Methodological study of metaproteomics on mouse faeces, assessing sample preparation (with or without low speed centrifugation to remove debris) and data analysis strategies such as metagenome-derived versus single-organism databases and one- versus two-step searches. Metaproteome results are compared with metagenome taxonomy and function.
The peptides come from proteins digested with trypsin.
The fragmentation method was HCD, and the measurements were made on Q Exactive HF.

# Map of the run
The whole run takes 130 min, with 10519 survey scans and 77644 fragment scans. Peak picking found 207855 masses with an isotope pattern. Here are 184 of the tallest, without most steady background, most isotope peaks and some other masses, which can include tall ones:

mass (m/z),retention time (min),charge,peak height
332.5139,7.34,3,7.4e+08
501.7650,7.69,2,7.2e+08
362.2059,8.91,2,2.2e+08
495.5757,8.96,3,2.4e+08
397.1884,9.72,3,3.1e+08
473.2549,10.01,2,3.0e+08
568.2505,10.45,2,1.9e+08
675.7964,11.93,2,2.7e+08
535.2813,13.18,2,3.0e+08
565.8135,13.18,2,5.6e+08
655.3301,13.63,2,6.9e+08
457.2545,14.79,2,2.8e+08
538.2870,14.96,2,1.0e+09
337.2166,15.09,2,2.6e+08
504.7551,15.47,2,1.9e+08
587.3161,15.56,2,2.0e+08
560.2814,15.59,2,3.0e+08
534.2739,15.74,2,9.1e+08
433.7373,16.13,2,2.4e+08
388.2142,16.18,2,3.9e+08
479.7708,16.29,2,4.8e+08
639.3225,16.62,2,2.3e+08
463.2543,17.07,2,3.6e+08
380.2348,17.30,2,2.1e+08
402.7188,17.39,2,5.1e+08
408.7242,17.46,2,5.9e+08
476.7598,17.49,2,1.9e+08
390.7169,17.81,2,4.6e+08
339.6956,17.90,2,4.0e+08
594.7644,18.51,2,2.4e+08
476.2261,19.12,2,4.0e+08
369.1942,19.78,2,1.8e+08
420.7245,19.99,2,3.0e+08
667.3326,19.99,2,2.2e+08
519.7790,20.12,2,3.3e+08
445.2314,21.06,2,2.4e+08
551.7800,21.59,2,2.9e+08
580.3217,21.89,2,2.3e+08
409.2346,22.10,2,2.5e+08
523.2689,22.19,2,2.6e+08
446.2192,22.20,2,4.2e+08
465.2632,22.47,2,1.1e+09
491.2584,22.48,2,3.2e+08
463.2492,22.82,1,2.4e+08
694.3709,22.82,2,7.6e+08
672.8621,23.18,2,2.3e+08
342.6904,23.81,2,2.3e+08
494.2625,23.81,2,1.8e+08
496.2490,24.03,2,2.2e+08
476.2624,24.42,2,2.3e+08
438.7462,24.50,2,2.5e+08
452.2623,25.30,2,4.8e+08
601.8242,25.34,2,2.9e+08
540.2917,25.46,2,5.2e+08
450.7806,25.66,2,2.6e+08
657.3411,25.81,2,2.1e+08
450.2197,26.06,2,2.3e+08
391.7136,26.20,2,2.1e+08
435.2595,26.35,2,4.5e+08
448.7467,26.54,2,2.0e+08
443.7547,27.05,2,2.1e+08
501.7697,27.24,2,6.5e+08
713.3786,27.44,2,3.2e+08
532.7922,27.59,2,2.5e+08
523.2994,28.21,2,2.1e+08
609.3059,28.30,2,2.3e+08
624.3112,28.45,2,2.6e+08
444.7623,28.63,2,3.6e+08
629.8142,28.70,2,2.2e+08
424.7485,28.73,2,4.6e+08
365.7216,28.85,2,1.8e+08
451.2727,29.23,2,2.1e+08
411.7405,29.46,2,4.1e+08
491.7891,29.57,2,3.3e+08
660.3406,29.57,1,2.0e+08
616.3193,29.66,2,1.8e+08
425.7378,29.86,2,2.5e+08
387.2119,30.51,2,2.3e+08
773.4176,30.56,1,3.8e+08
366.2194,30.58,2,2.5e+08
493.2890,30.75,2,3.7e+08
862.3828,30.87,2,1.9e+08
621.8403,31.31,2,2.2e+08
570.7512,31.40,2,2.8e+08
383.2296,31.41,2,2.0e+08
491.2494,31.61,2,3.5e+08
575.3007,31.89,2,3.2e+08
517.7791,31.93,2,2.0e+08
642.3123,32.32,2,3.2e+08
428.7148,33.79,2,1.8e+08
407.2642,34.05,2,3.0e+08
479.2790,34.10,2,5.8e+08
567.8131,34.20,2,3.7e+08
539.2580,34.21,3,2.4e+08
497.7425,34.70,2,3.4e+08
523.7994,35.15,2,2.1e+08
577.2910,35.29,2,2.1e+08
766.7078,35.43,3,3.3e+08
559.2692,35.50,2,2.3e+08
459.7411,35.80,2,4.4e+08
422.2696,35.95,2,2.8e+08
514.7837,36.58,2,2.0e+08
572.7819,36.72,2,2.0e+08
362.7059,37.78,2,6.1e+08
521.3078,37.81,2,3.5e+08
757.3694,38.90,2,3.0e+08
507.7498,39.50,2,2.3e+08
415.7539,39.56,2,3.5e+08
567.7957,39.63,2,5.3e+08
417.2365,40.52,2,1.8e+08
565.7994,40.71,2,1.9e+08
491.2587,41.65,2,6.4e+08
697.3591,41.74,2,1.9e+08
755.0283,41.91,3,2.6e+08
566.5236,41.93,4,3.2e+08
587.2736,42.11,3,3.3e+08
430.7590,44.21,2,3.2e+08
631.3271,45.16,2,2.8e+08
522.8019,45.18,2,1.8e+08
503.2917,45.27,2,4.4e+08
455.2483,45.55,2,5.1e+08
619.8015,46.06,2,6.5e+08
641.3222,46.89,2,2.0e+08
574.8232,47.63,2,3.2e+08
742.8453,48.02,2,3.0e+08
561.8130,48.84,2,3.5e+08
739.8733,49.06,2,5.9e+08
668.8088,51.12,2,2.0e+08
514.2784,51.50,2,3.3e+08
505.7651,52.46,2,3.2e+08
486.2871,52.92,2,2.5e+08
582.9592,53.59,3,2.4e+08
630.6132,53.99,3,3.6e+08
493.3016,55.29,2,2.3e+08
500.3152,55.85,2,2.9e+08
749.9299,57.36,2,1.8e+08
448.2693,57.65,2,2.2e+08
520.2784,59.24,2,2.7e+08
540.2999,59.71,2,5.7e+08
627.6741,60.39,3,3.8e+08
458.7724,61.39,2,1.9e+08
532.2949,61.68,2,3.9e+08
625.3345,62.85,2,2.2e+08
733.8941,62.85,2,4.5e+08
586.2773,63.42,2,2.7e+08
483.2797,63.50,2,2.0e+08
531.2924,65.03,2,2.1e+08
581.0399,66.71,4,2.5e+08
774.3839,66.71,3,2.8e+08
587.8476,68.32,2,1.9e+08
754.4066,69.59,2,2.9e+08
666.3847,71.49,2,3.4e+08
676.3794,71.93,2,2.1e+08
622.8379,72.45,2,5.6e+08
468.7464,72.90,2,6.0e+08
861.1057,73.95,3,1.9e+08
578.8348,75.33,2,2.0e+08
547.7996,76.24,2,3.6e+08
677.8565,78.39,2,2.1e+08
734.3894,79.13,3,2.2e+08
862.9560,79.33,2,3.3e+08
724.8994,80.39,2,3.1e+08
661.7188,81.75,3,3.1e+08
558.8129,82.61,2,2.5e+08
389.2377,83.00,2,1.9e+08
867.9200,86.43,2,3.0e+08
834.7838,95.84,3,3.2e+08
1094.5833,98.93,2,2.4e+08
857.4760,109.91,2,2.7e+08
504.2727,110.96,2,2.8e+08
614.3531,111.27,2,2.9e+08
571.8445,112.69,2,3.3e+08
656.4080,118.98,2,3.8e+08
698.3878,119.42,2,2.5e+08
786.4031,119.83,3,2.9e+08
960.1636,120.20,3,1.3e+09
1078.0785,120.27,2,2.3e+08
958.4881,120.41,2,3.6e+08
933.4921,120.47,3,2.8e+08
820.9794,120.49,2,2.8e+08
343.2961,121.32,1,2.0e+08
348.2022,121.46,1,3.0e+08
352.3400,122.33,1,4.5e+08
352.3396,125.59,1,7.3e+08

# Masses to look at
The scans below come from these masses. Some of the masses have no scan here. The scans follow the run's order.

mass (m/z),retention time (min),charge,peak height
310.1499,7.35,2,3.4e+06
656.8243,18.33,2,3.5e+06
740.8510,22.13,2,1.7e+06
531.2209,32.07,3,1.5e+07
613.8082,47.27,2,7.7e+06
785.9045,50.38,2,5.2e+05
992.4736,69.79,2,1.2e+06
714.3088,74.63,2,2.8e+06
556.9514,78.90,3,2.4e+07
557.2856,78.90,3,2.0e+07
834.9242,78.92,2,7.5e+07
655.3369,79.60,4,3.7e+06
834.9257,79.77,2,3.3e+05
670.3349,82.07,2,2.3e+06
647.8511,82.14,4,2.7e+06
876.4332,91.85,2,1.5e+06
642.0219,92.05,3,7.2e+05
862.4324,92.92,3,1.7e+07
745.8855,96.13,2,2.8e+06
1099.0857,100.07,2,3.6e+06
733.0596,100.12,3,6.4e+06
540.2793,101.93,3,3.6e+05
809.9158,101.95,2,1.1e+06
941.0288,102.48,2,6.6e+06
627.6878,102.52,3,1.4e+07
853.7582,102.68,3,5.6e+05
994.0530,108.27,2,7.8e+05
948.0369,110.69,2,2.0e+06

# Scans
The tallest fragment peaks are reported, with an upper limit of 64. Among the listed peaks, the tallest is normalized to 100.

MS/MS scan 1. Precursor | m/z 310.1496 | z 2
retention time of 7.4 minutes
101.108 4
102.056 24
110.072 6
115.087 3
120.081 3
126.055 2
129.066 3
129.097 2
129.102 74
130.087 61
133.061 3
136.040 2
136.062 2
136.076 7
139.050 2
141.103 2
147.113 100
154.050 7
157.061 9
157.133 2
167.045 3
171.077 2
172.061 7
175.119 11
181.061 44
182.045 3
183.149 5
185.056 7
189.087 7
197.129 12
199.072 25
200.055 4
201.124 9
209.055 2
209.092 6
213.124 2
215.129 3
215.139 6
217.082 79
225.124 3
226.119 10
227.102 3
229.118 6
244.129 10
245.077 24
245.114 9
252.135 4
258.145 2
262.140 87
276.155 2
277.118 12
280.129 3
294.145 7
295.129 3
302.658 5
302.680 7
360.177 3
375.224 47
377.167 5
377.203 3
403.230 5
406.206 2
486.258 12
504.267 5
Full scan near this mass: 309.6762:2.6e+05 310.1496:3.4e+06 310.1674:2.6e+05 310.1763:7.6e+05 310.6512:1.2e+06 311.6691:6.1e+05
Match: unassigned

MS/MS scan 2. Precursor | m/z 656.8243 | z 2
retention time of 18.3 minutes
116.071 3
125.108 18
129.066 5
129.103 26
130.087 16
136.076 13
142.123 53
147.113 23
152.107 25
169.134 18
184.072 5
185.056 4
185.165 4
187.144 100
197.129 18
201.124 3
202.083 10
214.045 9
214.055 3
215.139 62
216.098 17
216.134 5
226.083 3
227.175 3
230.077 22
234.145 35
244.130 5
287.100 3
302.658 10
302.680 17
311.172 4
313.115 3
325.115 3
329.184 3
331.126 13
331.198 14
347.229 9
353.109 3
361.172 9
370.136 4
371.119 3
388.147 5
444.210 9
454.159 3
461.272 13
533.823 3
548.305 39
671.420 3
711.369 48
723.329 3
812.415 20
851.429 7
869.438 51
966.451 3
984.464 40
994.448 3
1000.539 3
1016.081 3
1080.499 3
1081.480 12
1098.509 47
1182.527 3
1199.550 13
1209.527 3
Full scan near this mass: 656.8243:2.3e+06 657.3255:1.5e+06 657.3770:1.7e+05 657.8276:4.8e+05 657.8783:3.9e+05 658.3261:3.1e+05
Match: LTNDGTYSNLSK, 99%
Annotation: 187.144 a2; 215.139 b2; 869.438 y8; 711.369 y6; 1098.509 y10; 984.464 y9; 548.305 y5; 234.145 y2; 129.103 y1-H2O; 147.113 y1; 230.077 ND internal; 812.415 y7; 197.129 b2-H2O; 216.098 TN internal; 130.087 y1-NH3; 1199.550 y11; 461.272 y4; 331.126 TND internal; 136.076 imm Y; 1081.480 y10-NH3; 202.083 SN internal; 347.229 y3; 444.210 b4; 851.429 y8-H2O; 216.134 y2-H2O; 388.147 TNDG internal; 184.072 SN-H2O internal; 311.172 b3-H2O; 313.115 TND-H2O internal; 201.124 LS internal; 966.451 y9-H2O; 1080.499 y10-H2O; 329.184 b3; 1182.527 y11-NH3; 287.100 NDG internal

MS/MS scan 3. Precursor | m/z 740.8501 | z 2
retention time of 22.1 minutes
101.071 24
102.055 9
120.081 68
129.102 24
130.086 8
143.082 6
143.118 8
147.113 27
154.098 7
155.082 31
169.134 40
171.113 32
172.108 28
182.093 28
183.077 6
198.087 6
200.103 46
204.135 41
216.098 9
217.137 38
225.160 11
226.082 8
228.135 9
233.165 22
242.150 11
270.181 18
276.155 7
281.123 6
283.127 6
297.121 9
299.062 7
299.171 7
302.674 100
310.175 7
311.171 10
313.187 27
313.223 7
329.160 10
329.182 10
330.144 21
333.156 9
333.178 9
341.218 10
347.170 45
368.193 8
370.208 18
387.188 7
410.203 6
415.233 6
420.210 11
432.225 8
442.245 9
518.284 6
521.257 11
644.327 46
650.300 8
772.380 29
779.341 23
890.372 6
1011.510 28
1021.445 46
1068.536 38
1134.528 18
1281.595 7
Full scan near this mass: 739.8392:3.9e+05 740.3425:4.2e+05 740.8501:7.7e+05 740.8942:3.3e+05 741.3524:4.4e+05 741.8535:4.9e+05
Match: QAFINQEETSEGK, 99%
Annotation: 120.081 imm F; 1021.445 y9; 200.103 b2; 347.170 b3; 204.135 y2; 172.108 a2; 182.093 b2-H2O; 147.113 y1; 101.071 a1; 129.102 y1-H2O; 779.341 y7; 330.144 b3-NH3; 1134.528 y10; 420.210 y4; 521.257 y5; 329.160 b3-H2O; 333.178 y3; 228.135 IN internal; 102.055 imm E; 442.245 b4-H2O; 650.300 y6; 130.086 y1-NH3; 1281.595 y11; 183.077 b2-NH3; 890.372 y8-NH3

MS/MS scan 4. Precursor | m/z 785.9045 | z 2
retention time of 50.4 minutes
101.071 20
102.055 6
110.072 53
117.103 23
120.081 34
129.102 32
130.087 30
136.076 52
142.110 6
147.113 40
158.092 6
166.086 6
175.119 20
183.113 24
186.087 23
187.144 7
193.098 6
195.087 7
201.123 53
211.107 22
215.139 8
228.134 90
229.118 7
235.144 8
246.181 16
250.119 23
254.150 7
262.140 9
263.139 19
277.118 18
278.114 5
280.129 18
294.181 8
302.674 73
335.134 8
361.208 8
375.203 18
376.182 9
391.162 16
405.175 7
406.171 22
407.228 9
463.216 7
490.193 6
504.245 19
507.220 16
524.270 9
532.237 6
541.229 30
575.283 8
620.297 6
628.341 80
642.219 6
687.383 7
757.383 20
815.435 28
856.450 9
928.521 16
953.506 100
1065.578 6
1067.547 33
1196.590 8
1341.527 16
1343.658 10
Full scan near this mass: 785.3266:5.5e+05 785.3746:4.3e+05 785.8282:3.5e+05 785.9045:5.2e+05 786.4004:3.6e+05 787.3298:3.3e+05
Match: VQFENPVEPEQVR, 90%
Annotation: 953.506 y8; 228.134 b2; 628.341 y5; 120.081 imm F; 1067.547 y9; 211.107 b2-NH3; 757.383 y6; 175.119 y1; 101.071 imm Q; 504.245 b4; 375.203 b3; 391.162 FEN internal; 1343.658 y11; 856.450 y7; 1196.590 y10; 405.175 QFE internal; 102.055 imm E; 158.092 y1-NH3

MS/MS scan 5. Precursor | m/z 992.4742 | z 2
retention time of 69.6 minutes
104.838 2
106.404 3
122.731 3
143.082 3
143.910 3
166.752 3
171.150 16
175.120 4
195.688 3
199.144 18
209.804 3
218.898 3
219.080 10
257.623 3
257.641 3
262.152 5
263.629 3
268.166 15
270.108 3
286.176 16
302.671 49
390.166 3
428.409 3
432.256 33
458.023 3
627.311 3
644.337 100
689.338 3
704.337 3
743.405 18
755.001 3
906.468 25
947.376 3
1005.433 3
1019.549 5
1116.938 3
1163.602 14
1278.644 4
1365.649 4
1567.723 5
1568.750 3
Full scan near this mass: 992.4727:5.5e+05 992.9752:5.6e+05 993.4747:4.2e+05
Match: VVSMSDSDGSIYVPDGISR, 99%
Annotation: 644.337 y6; 432.256 y4; 906.468 y8; 199.144 b2; 743.405 y7; 171.150 a2; 286.176 b3; 268.166 b3-H2O; 1163.602 y11; 219.080 SM internal; 262.152 y2; 1019.549 y9; 1567.723 y15; 175.120 y1; 627.311 y6-NH3; 270.108 PDG internal; 947.376 b10-H2O

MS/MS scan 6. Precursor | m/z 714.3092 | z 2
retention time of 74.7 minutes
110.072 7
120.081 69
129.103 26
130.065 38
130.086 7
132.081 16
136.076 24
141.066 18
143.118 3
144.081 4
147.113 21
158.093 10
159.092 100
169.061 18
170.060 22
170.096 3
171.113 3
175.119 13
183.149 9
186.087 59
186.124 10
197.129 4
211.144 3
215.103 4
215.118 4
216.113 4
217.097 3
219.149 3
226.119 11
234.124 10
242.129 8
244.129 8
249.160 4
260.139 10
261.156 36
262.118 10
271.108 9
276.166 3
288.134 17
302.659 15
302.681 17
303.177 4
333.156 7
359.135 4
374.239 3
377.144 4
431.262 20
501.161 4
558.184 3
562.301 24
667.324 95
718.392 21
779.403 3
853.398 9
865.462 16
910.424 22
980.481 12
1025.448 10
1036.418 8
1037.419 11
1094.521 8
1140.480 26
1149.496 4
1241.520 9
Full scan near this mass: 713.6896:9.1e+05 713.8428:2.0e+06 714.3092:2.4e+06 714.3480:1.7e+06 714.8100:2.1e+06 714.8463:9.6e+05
Match: WTDDGWPYMTR, 99%
Annotation: 159.092 imm W; 667.324 y5; 1140.480 y9; 136.076 imm Y; 910.424 y7; 288.134 b2; 175.119 y1; 158.093 y1-NH3; 260.139 a2; 1025.448 y8; 1241.520 y10; 853.398 y6; 359.135 DGW internal; 276.166 y2

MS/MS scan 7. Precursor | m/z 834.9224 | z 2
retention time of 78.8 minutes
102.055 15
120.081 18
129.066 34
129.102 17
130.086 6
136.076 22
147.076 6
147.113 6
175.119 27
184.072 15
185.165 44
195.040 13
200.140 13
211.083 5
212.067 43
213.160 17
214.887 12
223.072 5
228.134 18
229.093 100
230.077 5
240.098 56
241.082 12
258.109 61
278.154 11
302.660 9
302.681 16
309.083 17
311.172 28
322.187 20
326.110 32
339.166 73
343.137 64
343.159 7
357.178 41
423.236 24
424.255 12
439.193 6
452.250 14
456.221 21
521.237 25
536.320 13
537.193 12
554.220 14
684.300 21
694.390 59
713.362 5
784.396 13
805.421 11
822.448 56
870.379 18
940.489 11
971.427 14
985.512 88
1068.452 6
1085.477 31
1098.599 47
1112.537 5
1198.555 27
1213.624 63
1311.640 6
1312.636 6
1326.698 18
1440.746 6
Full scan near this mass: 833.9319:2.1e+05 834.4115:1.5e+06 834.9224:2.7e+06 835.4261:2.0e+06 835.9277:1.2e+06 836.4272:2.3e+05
Match: NNNLDLYQGTITFR, 99%
Annotation: 229.093 b2; 985.512 y8; 343.137 b3; 1213.624 y10; 694.390 y6; 822.448 y7; 1098.599 y9; 212.067 b2-NH3; 326.110 b3-NH3; 175.119 y1; 423.236 y3; 136.076 imm Y; 456.221 b4; 322.187 y2; 120.081 imm F; 228.134 NL internal; 1326.698 y11; 554.220 b5-NH3; 536.320 y4; 200.140 NL-CO internal; 805.421 y7-NH3; 343.159 NLD internal; 439.193 b4-NH3; 1440.746 y12; 211.083 b2-H2O
Another precursor seems to contribute: EQVILNTWYGGEMK/2 at m/z 834.41, with 147.113 y1; 258.109 b2; 278.154 y2; 357.178 b3; 521.237 y5; 684.300 y6; 870.379 y7; 971.427 y8; 1085.477 y9; 1198.555 y10; 1311.640 y11

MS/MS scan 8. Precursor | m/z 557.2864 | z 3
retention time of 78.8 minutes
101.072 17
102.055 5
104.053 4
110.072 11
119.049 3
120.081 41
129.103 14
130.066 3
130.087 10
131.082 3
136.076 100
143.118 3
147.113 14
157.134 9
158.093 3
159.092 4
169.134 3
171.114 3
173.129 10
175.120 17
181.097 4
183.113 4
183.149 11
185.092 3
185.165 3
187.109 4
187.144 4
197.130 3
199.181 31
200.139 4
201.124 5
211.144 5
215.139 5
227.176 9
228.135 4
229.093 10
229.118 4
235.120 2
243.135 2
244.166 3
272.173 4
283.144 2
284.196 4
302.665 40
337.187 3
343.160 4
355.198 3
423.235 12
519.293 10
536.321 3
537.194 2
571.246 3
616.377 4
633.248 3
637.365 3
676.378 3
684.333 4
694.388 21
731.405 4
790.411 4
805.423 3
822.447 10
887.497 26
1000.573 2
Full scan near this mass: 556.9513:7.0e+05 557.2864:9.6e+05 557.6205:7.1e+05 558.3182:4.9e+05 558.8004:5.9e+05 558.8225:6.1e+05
Match: NNNLDLYQGTITFR at M+1, 99%
Annotation: 136.076 imm Y; 120.081 imm F; 694.388 y6; 101.072 imm Q; 175.120 y1; 423.235 y3; 229.093 b2; 519.293 y4-NH3; 822.447 y7; 215.139 TI internal; 201.124 LD-CO internal; 200.139 NL-CO internal; 229.118 LD internal; 187.144 TI-CO internal; 684.333 b6; 343.160 NLD internal; 228.135 NL internal; 158.093 y1-NH3; 536.321 y4; 805.423 y7-NH3; 571.246 b5; 676.378 y6-H2O; 637.365 y5; 197.130 TI-H2O internal

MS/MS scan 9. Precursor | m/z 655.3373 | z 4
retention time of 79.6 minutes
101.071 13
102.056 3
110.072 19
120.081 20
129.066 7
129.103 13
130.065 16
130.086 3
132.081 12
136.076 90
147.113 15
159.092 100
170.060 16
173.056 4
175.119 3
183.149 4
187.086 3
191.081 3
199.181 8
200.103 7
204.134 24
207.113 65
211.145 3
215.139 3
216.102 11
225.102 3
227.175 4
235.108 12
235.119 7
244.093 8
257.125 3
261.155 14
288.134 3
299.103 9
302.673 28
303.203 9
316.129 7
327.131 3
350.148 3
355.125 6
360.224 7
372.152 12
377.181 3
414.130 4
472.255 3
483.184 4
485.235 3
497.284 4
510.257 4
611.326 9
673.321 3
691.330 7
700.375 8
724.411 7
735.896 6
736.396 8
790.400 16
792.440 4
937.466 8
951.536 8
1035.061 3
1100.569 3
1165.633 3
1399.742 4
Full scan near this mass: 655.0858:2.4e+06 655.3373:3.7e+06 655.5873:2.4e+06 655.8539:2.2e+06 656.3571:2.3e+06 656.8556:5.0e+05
Match: AYWEDGAQIIAPHDVNIINHVNK at M+1, 98%
Annotation: 159.092 imm W; 136.076 imm Y; 207.113 a2; 110.072 imm H; 147.113 y1; 261.155 y2; 101.071 imm Q; 129.103 y1-H2O; 235.108 b2; 372.152 DGAQ internal; 611.326 y5; 951.536 y8; 199.181 II-CO internal; 700.375 y12^2+; 736.396 y13^2+ isotope; 244.093 DGA internal; 360.224 y3; 724.411 y6; 129.066 GA internal; 235.119 PH internal; 316.129 WE internal; 200.103 AQ internal; 735.896 y13^2+; 173.056 DG internal; 227.175 II internal; 1399.742 y12; 497.284 y4; 792.440 y14^2+; 350.148 YW internal; 130.086 y1-NH3; 257.125 GAQ internal; 288.134 WE-CO internal; 1165.633 y10; 102.056 imm E

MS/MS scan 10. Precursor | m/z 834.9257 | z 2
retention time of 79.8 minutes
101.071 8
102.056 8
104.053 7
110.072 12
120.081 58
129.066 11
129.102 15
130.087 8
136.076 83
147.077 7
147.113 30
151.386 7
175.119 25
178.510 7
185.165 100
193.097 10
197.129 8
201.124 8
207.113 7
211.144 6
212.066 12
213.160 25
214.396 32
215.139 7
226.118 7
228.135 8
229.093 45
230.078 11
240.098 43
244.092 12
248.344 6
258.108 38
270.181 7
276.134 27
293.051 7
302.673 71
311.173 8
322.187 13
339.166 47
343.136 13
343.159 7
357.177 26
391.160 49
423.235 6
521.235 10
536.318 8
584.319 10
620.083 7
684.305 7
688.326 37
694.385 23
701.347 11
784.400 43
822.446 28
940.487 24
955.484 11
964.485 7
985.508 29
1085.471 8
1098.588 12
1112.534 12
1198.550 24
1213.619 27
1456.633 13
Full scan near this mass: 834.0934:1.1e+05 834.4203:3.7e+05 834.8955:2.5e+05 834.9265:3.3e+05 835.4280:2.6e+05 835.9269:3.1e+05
The same precursor as scan 7. Recurring here: scan 7's y2, y3, y4, y6, y7, y8, y9 and y10.
Match: NNNLDLYQGTITFR, 99%
Annotation: 136.076 imm Y; 120.081 imm F; 229.093 b2; 985.508 y8; 822.446 y7; 1213.619 y10; 175.119 y1; 694.385 y6; 343.136 b3; 322.187 y2; 1098.588 y9; 212.066 b2-NH3; 101.071 imm Q; 536.318 y4; 343.159 NLD internal; 423.235 y3

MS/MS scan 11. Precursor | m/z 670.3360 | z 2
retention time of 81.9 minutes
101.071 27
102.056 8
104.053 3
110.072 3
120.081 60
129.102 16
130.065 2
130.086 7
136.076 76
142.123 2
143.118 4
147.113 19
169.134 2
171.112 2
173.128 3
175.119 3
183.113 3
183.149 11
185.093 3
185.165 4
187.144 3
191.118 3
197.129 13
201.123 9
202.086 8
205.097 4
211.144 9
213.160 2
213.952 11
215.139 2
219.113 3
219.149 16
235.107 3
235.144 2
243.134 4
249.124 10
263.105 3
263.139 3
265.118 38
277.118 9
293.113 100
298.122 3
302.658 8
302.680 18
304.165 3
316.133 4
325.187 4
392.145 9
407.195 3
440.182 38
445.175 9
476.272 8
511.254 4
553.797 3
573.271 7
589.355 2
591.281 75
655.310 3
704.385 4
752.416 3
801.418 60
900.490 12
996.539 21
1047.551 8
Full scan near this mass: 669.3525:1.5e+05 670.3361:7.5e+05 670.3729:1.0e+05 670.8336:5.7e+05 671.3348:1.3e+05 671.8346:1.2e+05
Match: YEFVPIPSMEK, 98%
Annotation: 293.113 b2; 136.076 imm Y; 591.281 y5; 801.418 y7; 120.081 imm F; 440.182 b3; 265.118 a2; 147.113 y1; 129.102 y1-H2O; 197.129 VP internal; 900.490 y8; 183.149 PI-CO internal; 249.124 EF-CO internal; 277.118 EF internal; 445.175 PSME internal; 211.144 PI internal; 1047.551 y9; 102.056 imm E; 130.086 y1-NH3; 573.271 y5-H2O; 316.133 PSM internal; 655.310 PIPSME internal; 407.195 y3; 104.053 imm M; 185.093 PS internal; 298.122 PSM-H2O internal; 169.134 VP-CO internal

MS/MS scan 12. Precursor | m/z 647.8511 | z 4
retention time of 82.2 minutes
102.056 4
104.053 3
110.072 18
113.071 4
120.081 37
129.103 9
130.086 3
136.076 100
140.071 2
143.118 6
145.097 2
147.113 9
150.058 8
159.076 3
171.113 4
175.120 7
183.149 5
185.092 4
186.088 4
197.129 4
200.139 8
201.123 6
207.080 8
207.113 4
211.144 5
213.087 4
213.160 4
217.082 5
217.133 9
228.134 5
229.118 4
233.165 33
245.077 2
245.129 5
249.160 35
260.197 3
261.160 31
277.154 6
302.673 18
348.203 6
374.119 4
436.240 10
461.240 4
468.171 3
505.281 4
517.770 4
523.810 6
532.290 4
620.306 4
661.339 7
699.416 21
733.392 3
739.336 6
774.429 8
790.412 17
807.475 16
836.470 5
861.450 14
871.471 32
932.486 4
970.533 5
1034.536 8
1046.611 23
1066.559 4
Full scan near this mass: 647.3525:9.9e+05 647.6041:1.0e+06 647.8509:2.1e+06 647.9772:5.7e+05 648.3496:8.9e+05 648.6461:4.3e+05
Match: YLPFGKASGTSFN[+0.9840]AVPLHPNTVLR at M+1, 60% or YLPFGKASGTSFNAVPLHPNTVLR at M+2, 20%
The extra dalton could be deamidation or an isotope peak.
Annotation for the leading candidate: 136.076 imm Y; 120.081 imm F; 249.160 a2; 1046.611 y9; 699.416 y6; 110.072 imm H; 217.133 PF-CO internal; 200.139 KA internal; 175.120 y1; 523.810 y9^2+; 201.123 TV internal; 277.154 b2; 348.203 PLH internal; 143.118 AV-CO internal; 211.144 LP internal; 183.149 LP-CO internal; 245.129 PF internal; 836.470 y7; 932.486 y18-H2O^2+; 620.306 b12-NH3^2+; 213.160 VL internal; 461.240 b9^2+; 197.129 VP internal; 171.113 AV internal; 159.076 AS internal

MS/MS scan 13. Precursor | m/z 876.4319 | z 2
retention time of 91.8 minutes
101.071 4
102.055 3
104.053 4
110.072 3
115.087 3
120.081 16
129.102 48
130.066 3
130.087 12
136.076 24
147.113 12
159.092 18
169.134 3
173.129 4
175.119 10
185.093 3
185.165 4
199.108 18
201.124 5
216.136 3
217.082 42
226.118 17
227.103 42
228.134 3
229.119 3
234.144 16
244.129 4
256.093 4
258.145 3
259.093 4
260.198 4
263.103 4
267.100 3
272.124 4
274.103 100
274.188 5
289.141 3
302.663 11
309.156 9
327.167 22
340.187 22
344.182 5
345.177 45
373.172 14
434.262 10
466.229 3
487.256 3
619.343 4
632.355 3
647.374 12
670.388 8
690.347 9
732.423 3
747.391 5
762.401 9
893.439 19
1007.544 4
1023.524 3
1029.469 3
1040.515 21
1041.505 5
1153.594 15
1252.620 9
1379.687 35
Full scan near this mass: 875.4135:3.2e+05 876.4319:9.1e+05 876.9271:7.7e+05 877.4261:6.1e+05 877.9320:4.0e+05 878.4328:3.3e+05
Match: TDGVPELFMDNVTVSK, 99%
Annotation: 274.103 b3; 129.102 y1-H2O; 345.177 a4; 227.103 PE internal; 217.082 b2; 1379.687 y12; 340.187 PEL internal; 1040.515 y9; 893.439 y8; 199.108 PE-CO internal; 120.081 imm F; 234.144 y2; 1153.594 y10; 373.172 b4; 147.113 y1; 130.087 y1-NH3; 647.374 y6; 434.262 y4; 690.347 y12^2+; 762.401 y7; 201.124 VT internal; 104.053 imm M; 173.129 VT-CO internal; 272.124 DGV internal; 256.093 b3-H2O; 216.136 y2-H2O; 487.256 PELF internal; 102.055 imm E

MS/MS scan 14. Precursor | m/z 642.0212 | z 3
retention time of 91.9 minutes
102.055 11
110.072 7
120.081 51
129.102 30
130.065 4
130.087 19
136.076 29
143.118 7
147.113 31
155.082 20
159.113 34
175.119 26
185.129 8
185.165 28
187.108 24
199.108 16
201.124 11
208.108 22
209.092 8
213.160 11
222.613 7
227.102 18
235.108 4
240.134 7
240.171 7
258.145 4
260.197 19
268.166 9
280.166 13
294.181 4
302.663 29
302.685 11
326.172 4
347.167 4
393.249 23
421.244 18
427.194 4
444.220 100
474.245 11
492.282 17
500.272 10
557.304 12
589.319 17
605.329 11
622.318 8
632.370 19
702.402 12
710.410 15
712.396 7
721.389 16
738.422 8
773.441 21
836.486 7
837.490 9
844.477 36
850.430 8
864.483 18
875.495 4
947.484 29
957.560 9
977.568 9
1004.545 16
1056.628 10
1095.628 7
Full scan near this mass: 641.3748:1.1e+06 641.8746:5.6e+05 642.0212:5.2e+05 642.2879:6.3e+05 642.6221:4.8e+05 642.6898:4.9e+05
Match: KEEIPLPGLPEVEFQAK, 99%
Annotation: 120.081 imm F; 147.113 y1; 129.102 y1-H2O; 947.484 y8; 130.087 y1-NH3; 864.483 b8; 721.389 y6; 710.410 b6; 102.055 imm E; 474.245 y8^2+; 201.124 y2-NH3; 500.272 b4; 977.568 b9; 268.166 LPG internal; 622.318 y5; 850.430 y7; 240.134 b2-H2O; 836.486 a8; 258.145 b2; 326.172 PEV internal

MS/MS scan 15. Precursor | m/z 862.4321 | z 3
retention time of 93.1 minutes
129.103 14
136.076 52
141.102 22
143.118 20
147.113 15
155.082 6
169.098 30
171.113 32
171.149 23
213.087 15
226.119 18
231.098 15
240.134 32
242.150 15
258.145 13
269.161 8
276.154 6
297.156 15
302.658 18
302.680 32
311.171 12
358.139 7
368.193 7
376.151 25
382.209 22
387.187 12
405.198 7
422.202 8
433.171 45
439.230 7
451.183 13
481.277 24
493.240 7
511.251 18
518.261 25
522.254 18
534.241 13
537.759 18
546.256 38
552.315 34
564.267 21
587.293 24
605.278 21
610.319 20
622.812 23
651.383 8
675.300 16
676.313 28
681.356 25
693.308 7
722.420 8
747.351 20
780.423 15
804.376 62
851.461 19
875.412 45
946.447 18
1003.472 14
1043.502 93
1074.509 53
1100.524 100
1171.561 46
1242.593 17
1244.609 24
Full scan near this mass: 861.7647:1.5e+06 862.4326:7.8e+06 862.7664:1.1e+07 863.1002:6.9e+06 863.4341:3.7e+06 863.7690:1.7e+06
Match: ETYGIEPAAAAVAVAAGPAAGAAAEEEK, 75%
Annotation: 1100.524 y12; 1043.502 y11; 804.376 y8; 1074.509 b11; 136.076 imm Y; 1171.561 y13; 875.412 y9; 433.171 b4-H2O; 546.256 b5-H2O; 171.113 GI internal; 240.134 PAA internal; 169.098 PA internal; 676.313 y6; 376.151 b3-H2O; 1244.609 b13; 481.277 PAAAAV internal; 382.209 PAAAA internal; 141.102 PA-CO internal; 605.278 y5; 564.267 b5; 143.118 GI-CO internal; 747.351 y7; 226.119 AGP internal; 946.447 y10; 522.254 y11^2+; 1242.593 y14; 675.300 b6-H2O; 297.156 AAGP internal; 242.150 AAV internal; 213.087 b2-H2O; 147.113 y1; 231.098 b2; 129.103 y1-H2O; 1003.472 b10; 451.183 b4; 258.145 y2-H2O; 534.241 y4; 311.171 PAAA internal; 387.187 y3-H2O; 693.308 b6; 368.193 PAAGA internal; 439.230 PAAGAA internal; 405.198 y3; 155.082 GP internal; 276.154 y2

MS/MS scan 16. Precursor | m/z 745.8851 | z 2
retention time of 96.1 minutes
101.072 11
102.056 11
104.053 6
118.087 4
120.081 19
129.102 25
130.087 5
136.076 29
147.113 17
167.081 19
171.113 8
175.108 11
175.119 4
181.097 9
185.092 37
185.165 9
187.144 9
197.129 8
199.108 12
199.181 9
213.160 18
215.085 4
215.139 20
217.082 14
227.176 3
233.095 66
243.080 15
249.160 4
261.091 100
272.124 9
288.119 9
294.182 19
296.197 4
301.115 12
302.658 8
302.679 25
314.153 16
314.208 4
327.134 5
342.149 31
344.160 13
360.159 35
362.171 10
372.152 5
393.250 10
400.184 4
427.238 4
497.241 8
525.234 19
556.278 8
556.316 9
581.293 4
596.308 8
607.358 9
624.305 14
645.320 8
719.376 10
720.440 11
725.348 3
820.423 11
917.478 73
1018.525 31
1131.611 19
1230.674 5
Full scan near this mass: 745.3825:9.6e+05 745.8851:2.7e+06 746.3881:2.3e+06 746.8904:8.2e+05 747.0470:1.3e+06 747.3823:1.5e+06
Match: unidentified

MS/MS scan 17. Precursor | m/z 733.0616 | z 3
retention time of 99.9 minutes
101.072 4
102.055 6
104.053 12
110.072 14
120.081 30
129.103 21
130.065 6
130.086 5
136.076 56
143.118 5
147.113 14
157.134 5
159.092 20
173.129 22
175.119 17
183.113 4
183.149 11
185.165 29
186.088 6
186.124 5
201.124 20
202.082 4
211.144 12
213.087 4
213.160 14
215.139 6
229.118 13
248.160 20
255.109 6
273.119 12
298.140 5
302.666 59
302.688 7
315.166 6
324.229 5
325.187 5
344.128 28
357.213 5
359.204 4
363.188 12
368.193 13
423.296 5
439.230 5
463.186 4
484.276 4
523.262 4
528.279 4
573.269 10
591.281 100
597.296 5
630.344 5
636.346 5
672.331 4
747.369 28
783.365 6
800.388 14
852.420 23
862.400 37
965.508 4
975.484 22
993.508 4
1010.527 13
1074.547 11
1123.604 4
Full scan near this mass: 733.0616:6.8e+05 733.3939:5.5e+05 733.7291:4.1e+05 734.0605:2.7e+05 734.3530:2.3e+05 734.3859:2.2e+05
Match: GGASLAASNAPLIVIDGVPMDTK, 99%
Annotation: 591.281 y5; 862.400 y8; 185.165 IV-CO internal; 747.369 y7; 344.128 PMD internal; 173.129 SL-CO internal; 975.484 y9; 129.103 y1-H2O; 248.160 y2; 201.124 SL internal; 800.388 b10; 147.113 y1; 213.160 IV internal; 368.193 b5-H2O; 1010.527 b12; 229.118 ID internal; 363.188 y3; 104.053 imm M; 273.119 b4; 211.144 PL internal; 1074.547 y10; 183.149 PL-CO internal; 573.269 y5-H2O; 186.088 b3; 783.365 b10-NH3; 255.109 b4-H2O; 130.086 y1-NH3; 324.229 PLI internal; 439.230 b6-H2O; 423.296 PLIV internal; 597.296 b8-H2O; 183.113 SL-H2O internal; 202.082 SN internal; 993.508 b12-NH3; 672.331 y6-H2O; 1123.604 b13; 528.279 b7

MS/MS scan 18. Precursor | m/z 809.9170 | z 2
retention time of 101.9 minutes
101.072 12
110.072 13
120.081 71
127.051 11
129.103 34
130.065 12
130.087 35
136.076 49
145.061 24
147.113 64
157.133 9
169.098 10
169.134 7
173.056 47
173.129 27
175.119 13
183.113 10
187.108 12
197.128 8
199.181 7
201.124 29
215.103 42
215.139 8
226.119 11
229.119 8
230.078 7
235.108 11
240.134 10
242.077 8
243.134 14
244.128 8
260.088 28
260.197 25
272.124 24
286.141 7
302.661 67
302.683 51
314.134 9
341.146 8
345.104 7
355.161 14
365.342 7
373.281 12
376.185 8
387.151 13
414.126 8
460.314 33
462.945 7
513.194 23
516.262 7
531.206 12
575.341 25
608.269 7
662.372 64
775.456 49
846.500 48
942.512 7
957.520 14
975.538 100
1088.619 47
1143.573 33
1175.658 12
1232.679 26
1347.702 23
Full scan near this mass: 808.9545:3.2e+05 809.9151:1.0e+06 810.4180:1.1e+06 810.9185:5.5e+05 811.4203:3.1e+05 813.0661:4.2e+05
Match: GDVDGSIEALSDSLIK, 99%
Annotation: 975.538 y9; 662.372 y6; 147.113 y1; 775.456 y7; 846.500 y8; 173.056 b2; 1088.619 y10; 215.103 DV internal; 130.087 y1-NH3; 129.103 y1-H2O; 460.314 y4; 201.124 SI internal; 260.088 DGS internal; 173.129 SI-CO internal; 1232.679 y12; 575.341 y5; 260.197 y2; 272.124 b3; 145.061 a2; 513.194 b6-H2O; 1347.702 y13; 957.520 y9-H2O; 243.134 IE internal; 387.151 b4; 187.108 DV-CO internal; 531.206 b6; 1175.658 y11; 373.281 y3; 183.113 SI-H2O internal; 244.128 a3; 215.139 IE-CO internal; 242.077 DGS-H2O internal

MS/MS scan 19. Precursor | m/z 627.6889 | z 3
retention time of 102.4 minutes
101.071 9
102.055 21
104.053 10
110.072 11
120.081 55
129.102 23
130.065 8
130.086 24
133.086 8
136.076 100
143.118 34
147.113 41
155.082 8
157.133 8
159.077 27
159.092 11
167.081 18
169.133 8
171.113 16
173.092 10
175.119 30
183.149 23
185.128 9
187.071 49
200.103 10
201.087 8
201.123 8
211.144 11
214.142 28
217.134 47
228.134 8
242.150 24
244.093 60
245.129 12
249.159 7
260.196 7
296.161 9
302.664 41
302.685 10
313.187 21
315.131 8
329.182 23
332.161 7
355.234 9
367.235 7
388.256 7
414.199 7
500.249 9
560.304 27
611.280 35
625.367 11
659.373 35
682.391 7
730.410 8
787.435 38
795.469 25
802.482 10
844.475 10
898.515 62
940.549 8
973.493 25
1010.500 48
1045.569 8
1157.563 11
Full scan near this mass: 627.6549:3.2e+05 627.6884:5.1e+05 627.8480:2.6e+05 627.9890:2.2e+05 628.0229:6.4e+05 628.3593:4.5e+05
Match: IGIAAQALGLGEGAVNEAVK, 98%
Annotation: 244.093 GEG internal; 147.113 y1; 787.435 y8; 659.373 y6; 143.118 a2; 560.304 y5; 973.493 y10; 795.469 b9; 242.150 GIA internal; 130.086 y1-NH3; 129.102 y1-H2O; 102.055 imm E; 313.187 QAL internal; 171.113 b2; 625.367 b7; 355.234 b4; 101.071 imm Q; 228.134 GLG internal; 315.131 NEA internal; 730.410 y7; 414.199 AVNE internal

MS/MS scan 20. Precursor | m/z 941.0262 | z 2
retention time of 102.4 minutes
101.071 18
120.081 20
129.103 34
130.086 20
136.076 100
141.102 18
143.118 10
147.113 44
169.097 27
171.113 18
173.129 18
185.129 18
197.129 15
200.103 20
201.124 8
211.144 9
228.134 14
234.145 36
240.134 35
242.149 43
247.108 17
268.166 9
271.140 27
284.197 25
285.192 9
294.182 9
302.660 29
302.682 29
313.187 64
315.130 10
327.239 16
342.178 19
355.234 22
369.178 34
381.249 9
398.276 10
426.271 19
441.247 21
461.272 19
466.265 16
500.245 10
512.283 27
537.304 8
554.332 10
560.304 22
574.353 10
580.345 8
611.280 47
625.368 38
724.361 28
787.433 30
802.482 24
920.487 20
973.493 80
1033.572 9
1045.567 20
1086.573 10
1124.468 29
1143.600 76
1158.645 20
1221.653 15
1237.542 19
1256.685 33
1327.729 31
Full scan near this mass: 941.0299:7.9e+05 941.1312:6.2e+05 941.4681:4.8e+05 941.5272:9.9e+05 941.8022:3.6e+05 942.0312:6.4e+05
The same neutral mass as scan 19, in a different charge state and at about the same time. Recurring here: scan 19's b2, b4, b7, y1, y5, y8 and y10.
Match: IGIAAQALGLGEGAVNEAVK, 99%
Annotation: 973.493 y10; 1143.600 y12; 313.187 QAL internal; 147.113 y1; 242.149 GIA internal; 625.368 b7; 129.103 y1-H2O; 1256.685 y13; 1327.729 y14; 787.433 y8; 271.140 AAQ internal; 284.197 b3; 355.234 b4; 560.304 y5; 130.086 y1-NH3; 426.271 b5; 342.178 AAQA internal; 101.071 imm Q; 171.113 b2; 327.239 a4; 228.134 GLG internal; 1086.573 y11; 143.118 a2; 554.332 b6; 398.276 a5; 315.130 NEA internal; 537.304 b6-NH3

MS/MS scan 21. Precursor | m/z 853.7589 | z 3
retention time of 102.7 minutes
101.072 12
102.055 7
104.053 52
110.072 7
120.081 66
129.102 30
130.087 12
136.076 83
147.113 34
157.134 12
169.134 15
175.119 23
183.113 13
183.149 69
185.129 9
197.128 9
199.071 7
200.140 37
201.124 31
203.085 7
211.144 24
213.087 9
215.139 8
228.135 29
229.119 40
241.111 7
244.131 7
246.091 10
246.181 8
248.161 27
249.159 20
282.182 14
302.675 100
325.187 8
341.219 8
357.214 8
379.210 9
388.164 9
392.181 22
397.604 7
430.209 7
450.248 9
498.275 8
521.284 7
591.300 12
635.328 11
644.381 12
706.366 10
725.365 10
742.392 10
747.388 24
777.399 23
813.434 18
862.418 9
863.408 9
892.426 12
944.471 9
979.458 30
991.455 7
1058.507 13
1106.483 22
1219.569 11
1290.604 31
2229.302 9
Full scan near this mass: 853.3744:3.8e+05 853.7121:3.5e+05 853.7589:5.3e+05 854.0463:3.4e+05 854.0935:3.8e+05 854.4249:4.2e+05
Match: QVAMQIAAMNPIAIDEDGVSEEVK at M+1, 98%
Annotation: 104.053 imm M; 200.140 a2; 147.113 y1; 1290.604 y12; 129.102 y1-H2O; 228.135 b2; 747.388 y7; 1106.483 y10; 813.434 b8; 282.182 PIA internal; 1058.507 b10; 591.300 y5; 101.072 a1; 130.087 y1-NH3; 1219.569 y11; 725.365 b7-NH3; 742.392 b7; 944.471 b9; 862.418 y8; 388.164 AAMN internal; 246.181 y2; 325.187 NPI internal; 357.214 y3-H2O; 991.455 y9; 430.209 b4; 102.055 imm E; 244.131 GVS internal

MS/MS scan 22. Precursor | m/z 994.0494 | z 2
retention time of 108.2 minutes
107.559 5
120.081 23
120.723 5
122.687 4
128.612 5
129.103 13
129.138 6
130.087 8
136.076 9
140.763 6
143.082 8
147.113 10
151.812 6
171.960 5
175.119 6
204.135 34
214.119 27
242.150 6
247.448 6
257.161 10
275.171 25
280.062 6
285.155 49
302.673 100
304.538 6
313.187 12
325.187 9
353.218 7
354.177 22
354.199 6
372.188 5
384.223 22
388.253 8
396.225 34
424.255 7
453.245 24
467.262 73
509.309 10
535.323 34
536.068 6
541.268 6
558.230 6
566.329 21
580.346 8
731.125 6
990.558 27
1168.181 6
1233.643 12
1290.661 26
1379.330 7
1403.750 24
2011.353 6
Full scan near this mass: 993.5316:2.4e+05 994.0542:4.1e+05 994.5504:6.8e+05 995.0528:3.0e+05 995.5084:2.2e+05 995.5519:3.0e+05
Match: AAAAVSIIGGADGPTSIFLAGK, 99%
Annotation: 285.155 b4; 535.323 y5; 204.135 y2; 214.119 b3; 990.558 y10; 1290.661 y14; 275.171 y3; 1403.750 y15; 453.245 b6-H2O; 120.081 imm F; 384.223 b5; 566.329 b7-H2O; 129.103 y1-H2O; 1233.643 y13; 313.187 AAAV internal; 257.161 y3-H2O; 147.113 y1; 143.082 b2; 130.087 y1-NH3; 388.253 y4; 242.150 AAV internal

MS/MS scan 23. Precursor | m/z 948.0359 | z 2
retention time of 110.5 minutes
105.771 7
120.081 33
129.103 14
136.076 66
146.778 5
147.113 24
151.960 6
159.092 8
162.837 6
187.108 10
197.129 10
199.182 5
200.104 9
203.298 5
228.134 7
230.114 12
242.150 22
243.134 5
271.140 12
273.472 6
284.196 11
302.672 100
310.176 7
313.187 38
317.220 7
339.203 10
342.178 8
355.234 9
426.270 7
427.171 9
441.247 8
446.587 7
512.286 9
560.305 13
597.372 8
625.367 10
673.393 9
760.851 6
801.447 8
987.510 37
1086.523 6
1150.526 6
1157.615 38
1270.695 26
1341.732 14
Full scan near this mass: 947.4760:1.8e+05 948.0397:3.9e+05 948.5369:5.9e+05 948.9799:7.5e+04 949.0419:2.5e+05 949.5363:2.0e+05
Match: IGIAAQALGLGEGAVNE[+14.0157]AVK, 20% or IGIAAQALGLGE[+14.0157]GAVNEAVK, 15%
The doubt is over which residue is modified.
Annotation for the leading candidate: 313.187 QAL internal; 1157.615 y12; 987.510 y10; 1270.695 y13; 147.113 y1; 242.150 GIA internal; 129.103 y1-H2O; 1341.732 y14; 271.140 AAQ internal; 284.196 b3; 625.367 b7; 355.234 b4; 673.393 y6; 801.447 y8; 597.372 a7; 342.178 AAQA internal; 317.220 y3; 228.134 GLG internal; 426.270 b5

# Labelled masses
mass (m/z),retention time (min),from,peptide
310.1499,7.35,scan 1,not assigned
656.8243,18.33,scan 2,LTNDGTYSNLSK
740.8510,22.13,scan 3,QAFINQEETSEGK
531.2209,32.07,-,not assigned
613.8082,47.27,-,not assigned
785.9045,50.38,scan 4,VQFENPVEPEQVR
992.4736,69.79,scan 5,VVSMSDSDGSIYVPDGISR
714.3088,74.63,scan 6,WTDDGWPYMTR
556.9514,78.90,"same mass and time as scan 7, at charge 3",NNNLDLYQGTITFR
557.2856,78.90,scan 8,NNNLDLYQGTITFR at M+1
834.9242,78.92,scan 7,NNNLDLYQGTITFR
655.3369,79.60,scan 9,AYWEDGAQIIAPHDVNIINHVNK at M+1
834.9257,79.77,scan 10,NNNLDLYQGTITFR
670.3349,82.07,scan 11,YEFVPIPSMEK
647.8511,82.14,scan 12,YLPFGKASGTSFN[+0.9840]AVPLHPNTVLR at M+1 (uncertain)
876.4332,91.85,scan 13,TDGVPELFMDNVTVSK
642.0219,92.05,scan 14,KEEIPLPGLPEVEFQAK
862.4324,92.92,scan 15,ETYGIEPAAAAVAVAAGPAAGAAAEEEK (uncertain)
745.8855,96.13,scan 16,not assigned
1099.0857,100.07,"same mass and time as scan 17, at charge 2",GGASLAASNAPLIVIDGVPMDTK
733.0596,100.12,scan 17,GGASLAASNAPLIVIDGVPMDTK
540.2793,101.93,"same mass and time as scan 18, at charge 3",GDVDGSIEALSDSLIK
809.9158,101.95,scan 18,GDVDGSIEALSDSLIK
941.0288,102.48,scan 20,IGIAAQALGLGEGAVNEAVK
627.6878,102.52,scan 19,IGIAAQALGLGEGAVNEAVK
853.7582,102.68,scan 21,QVAMQIAAMNPIAIDEDGVSEEVK at M+1
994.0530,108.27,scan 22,AAAAVSIIGGADGPTSIFLAGK
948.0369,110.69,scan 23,IGIAAQALGLGEGAVNE[+14.0157]AVK (only a guess)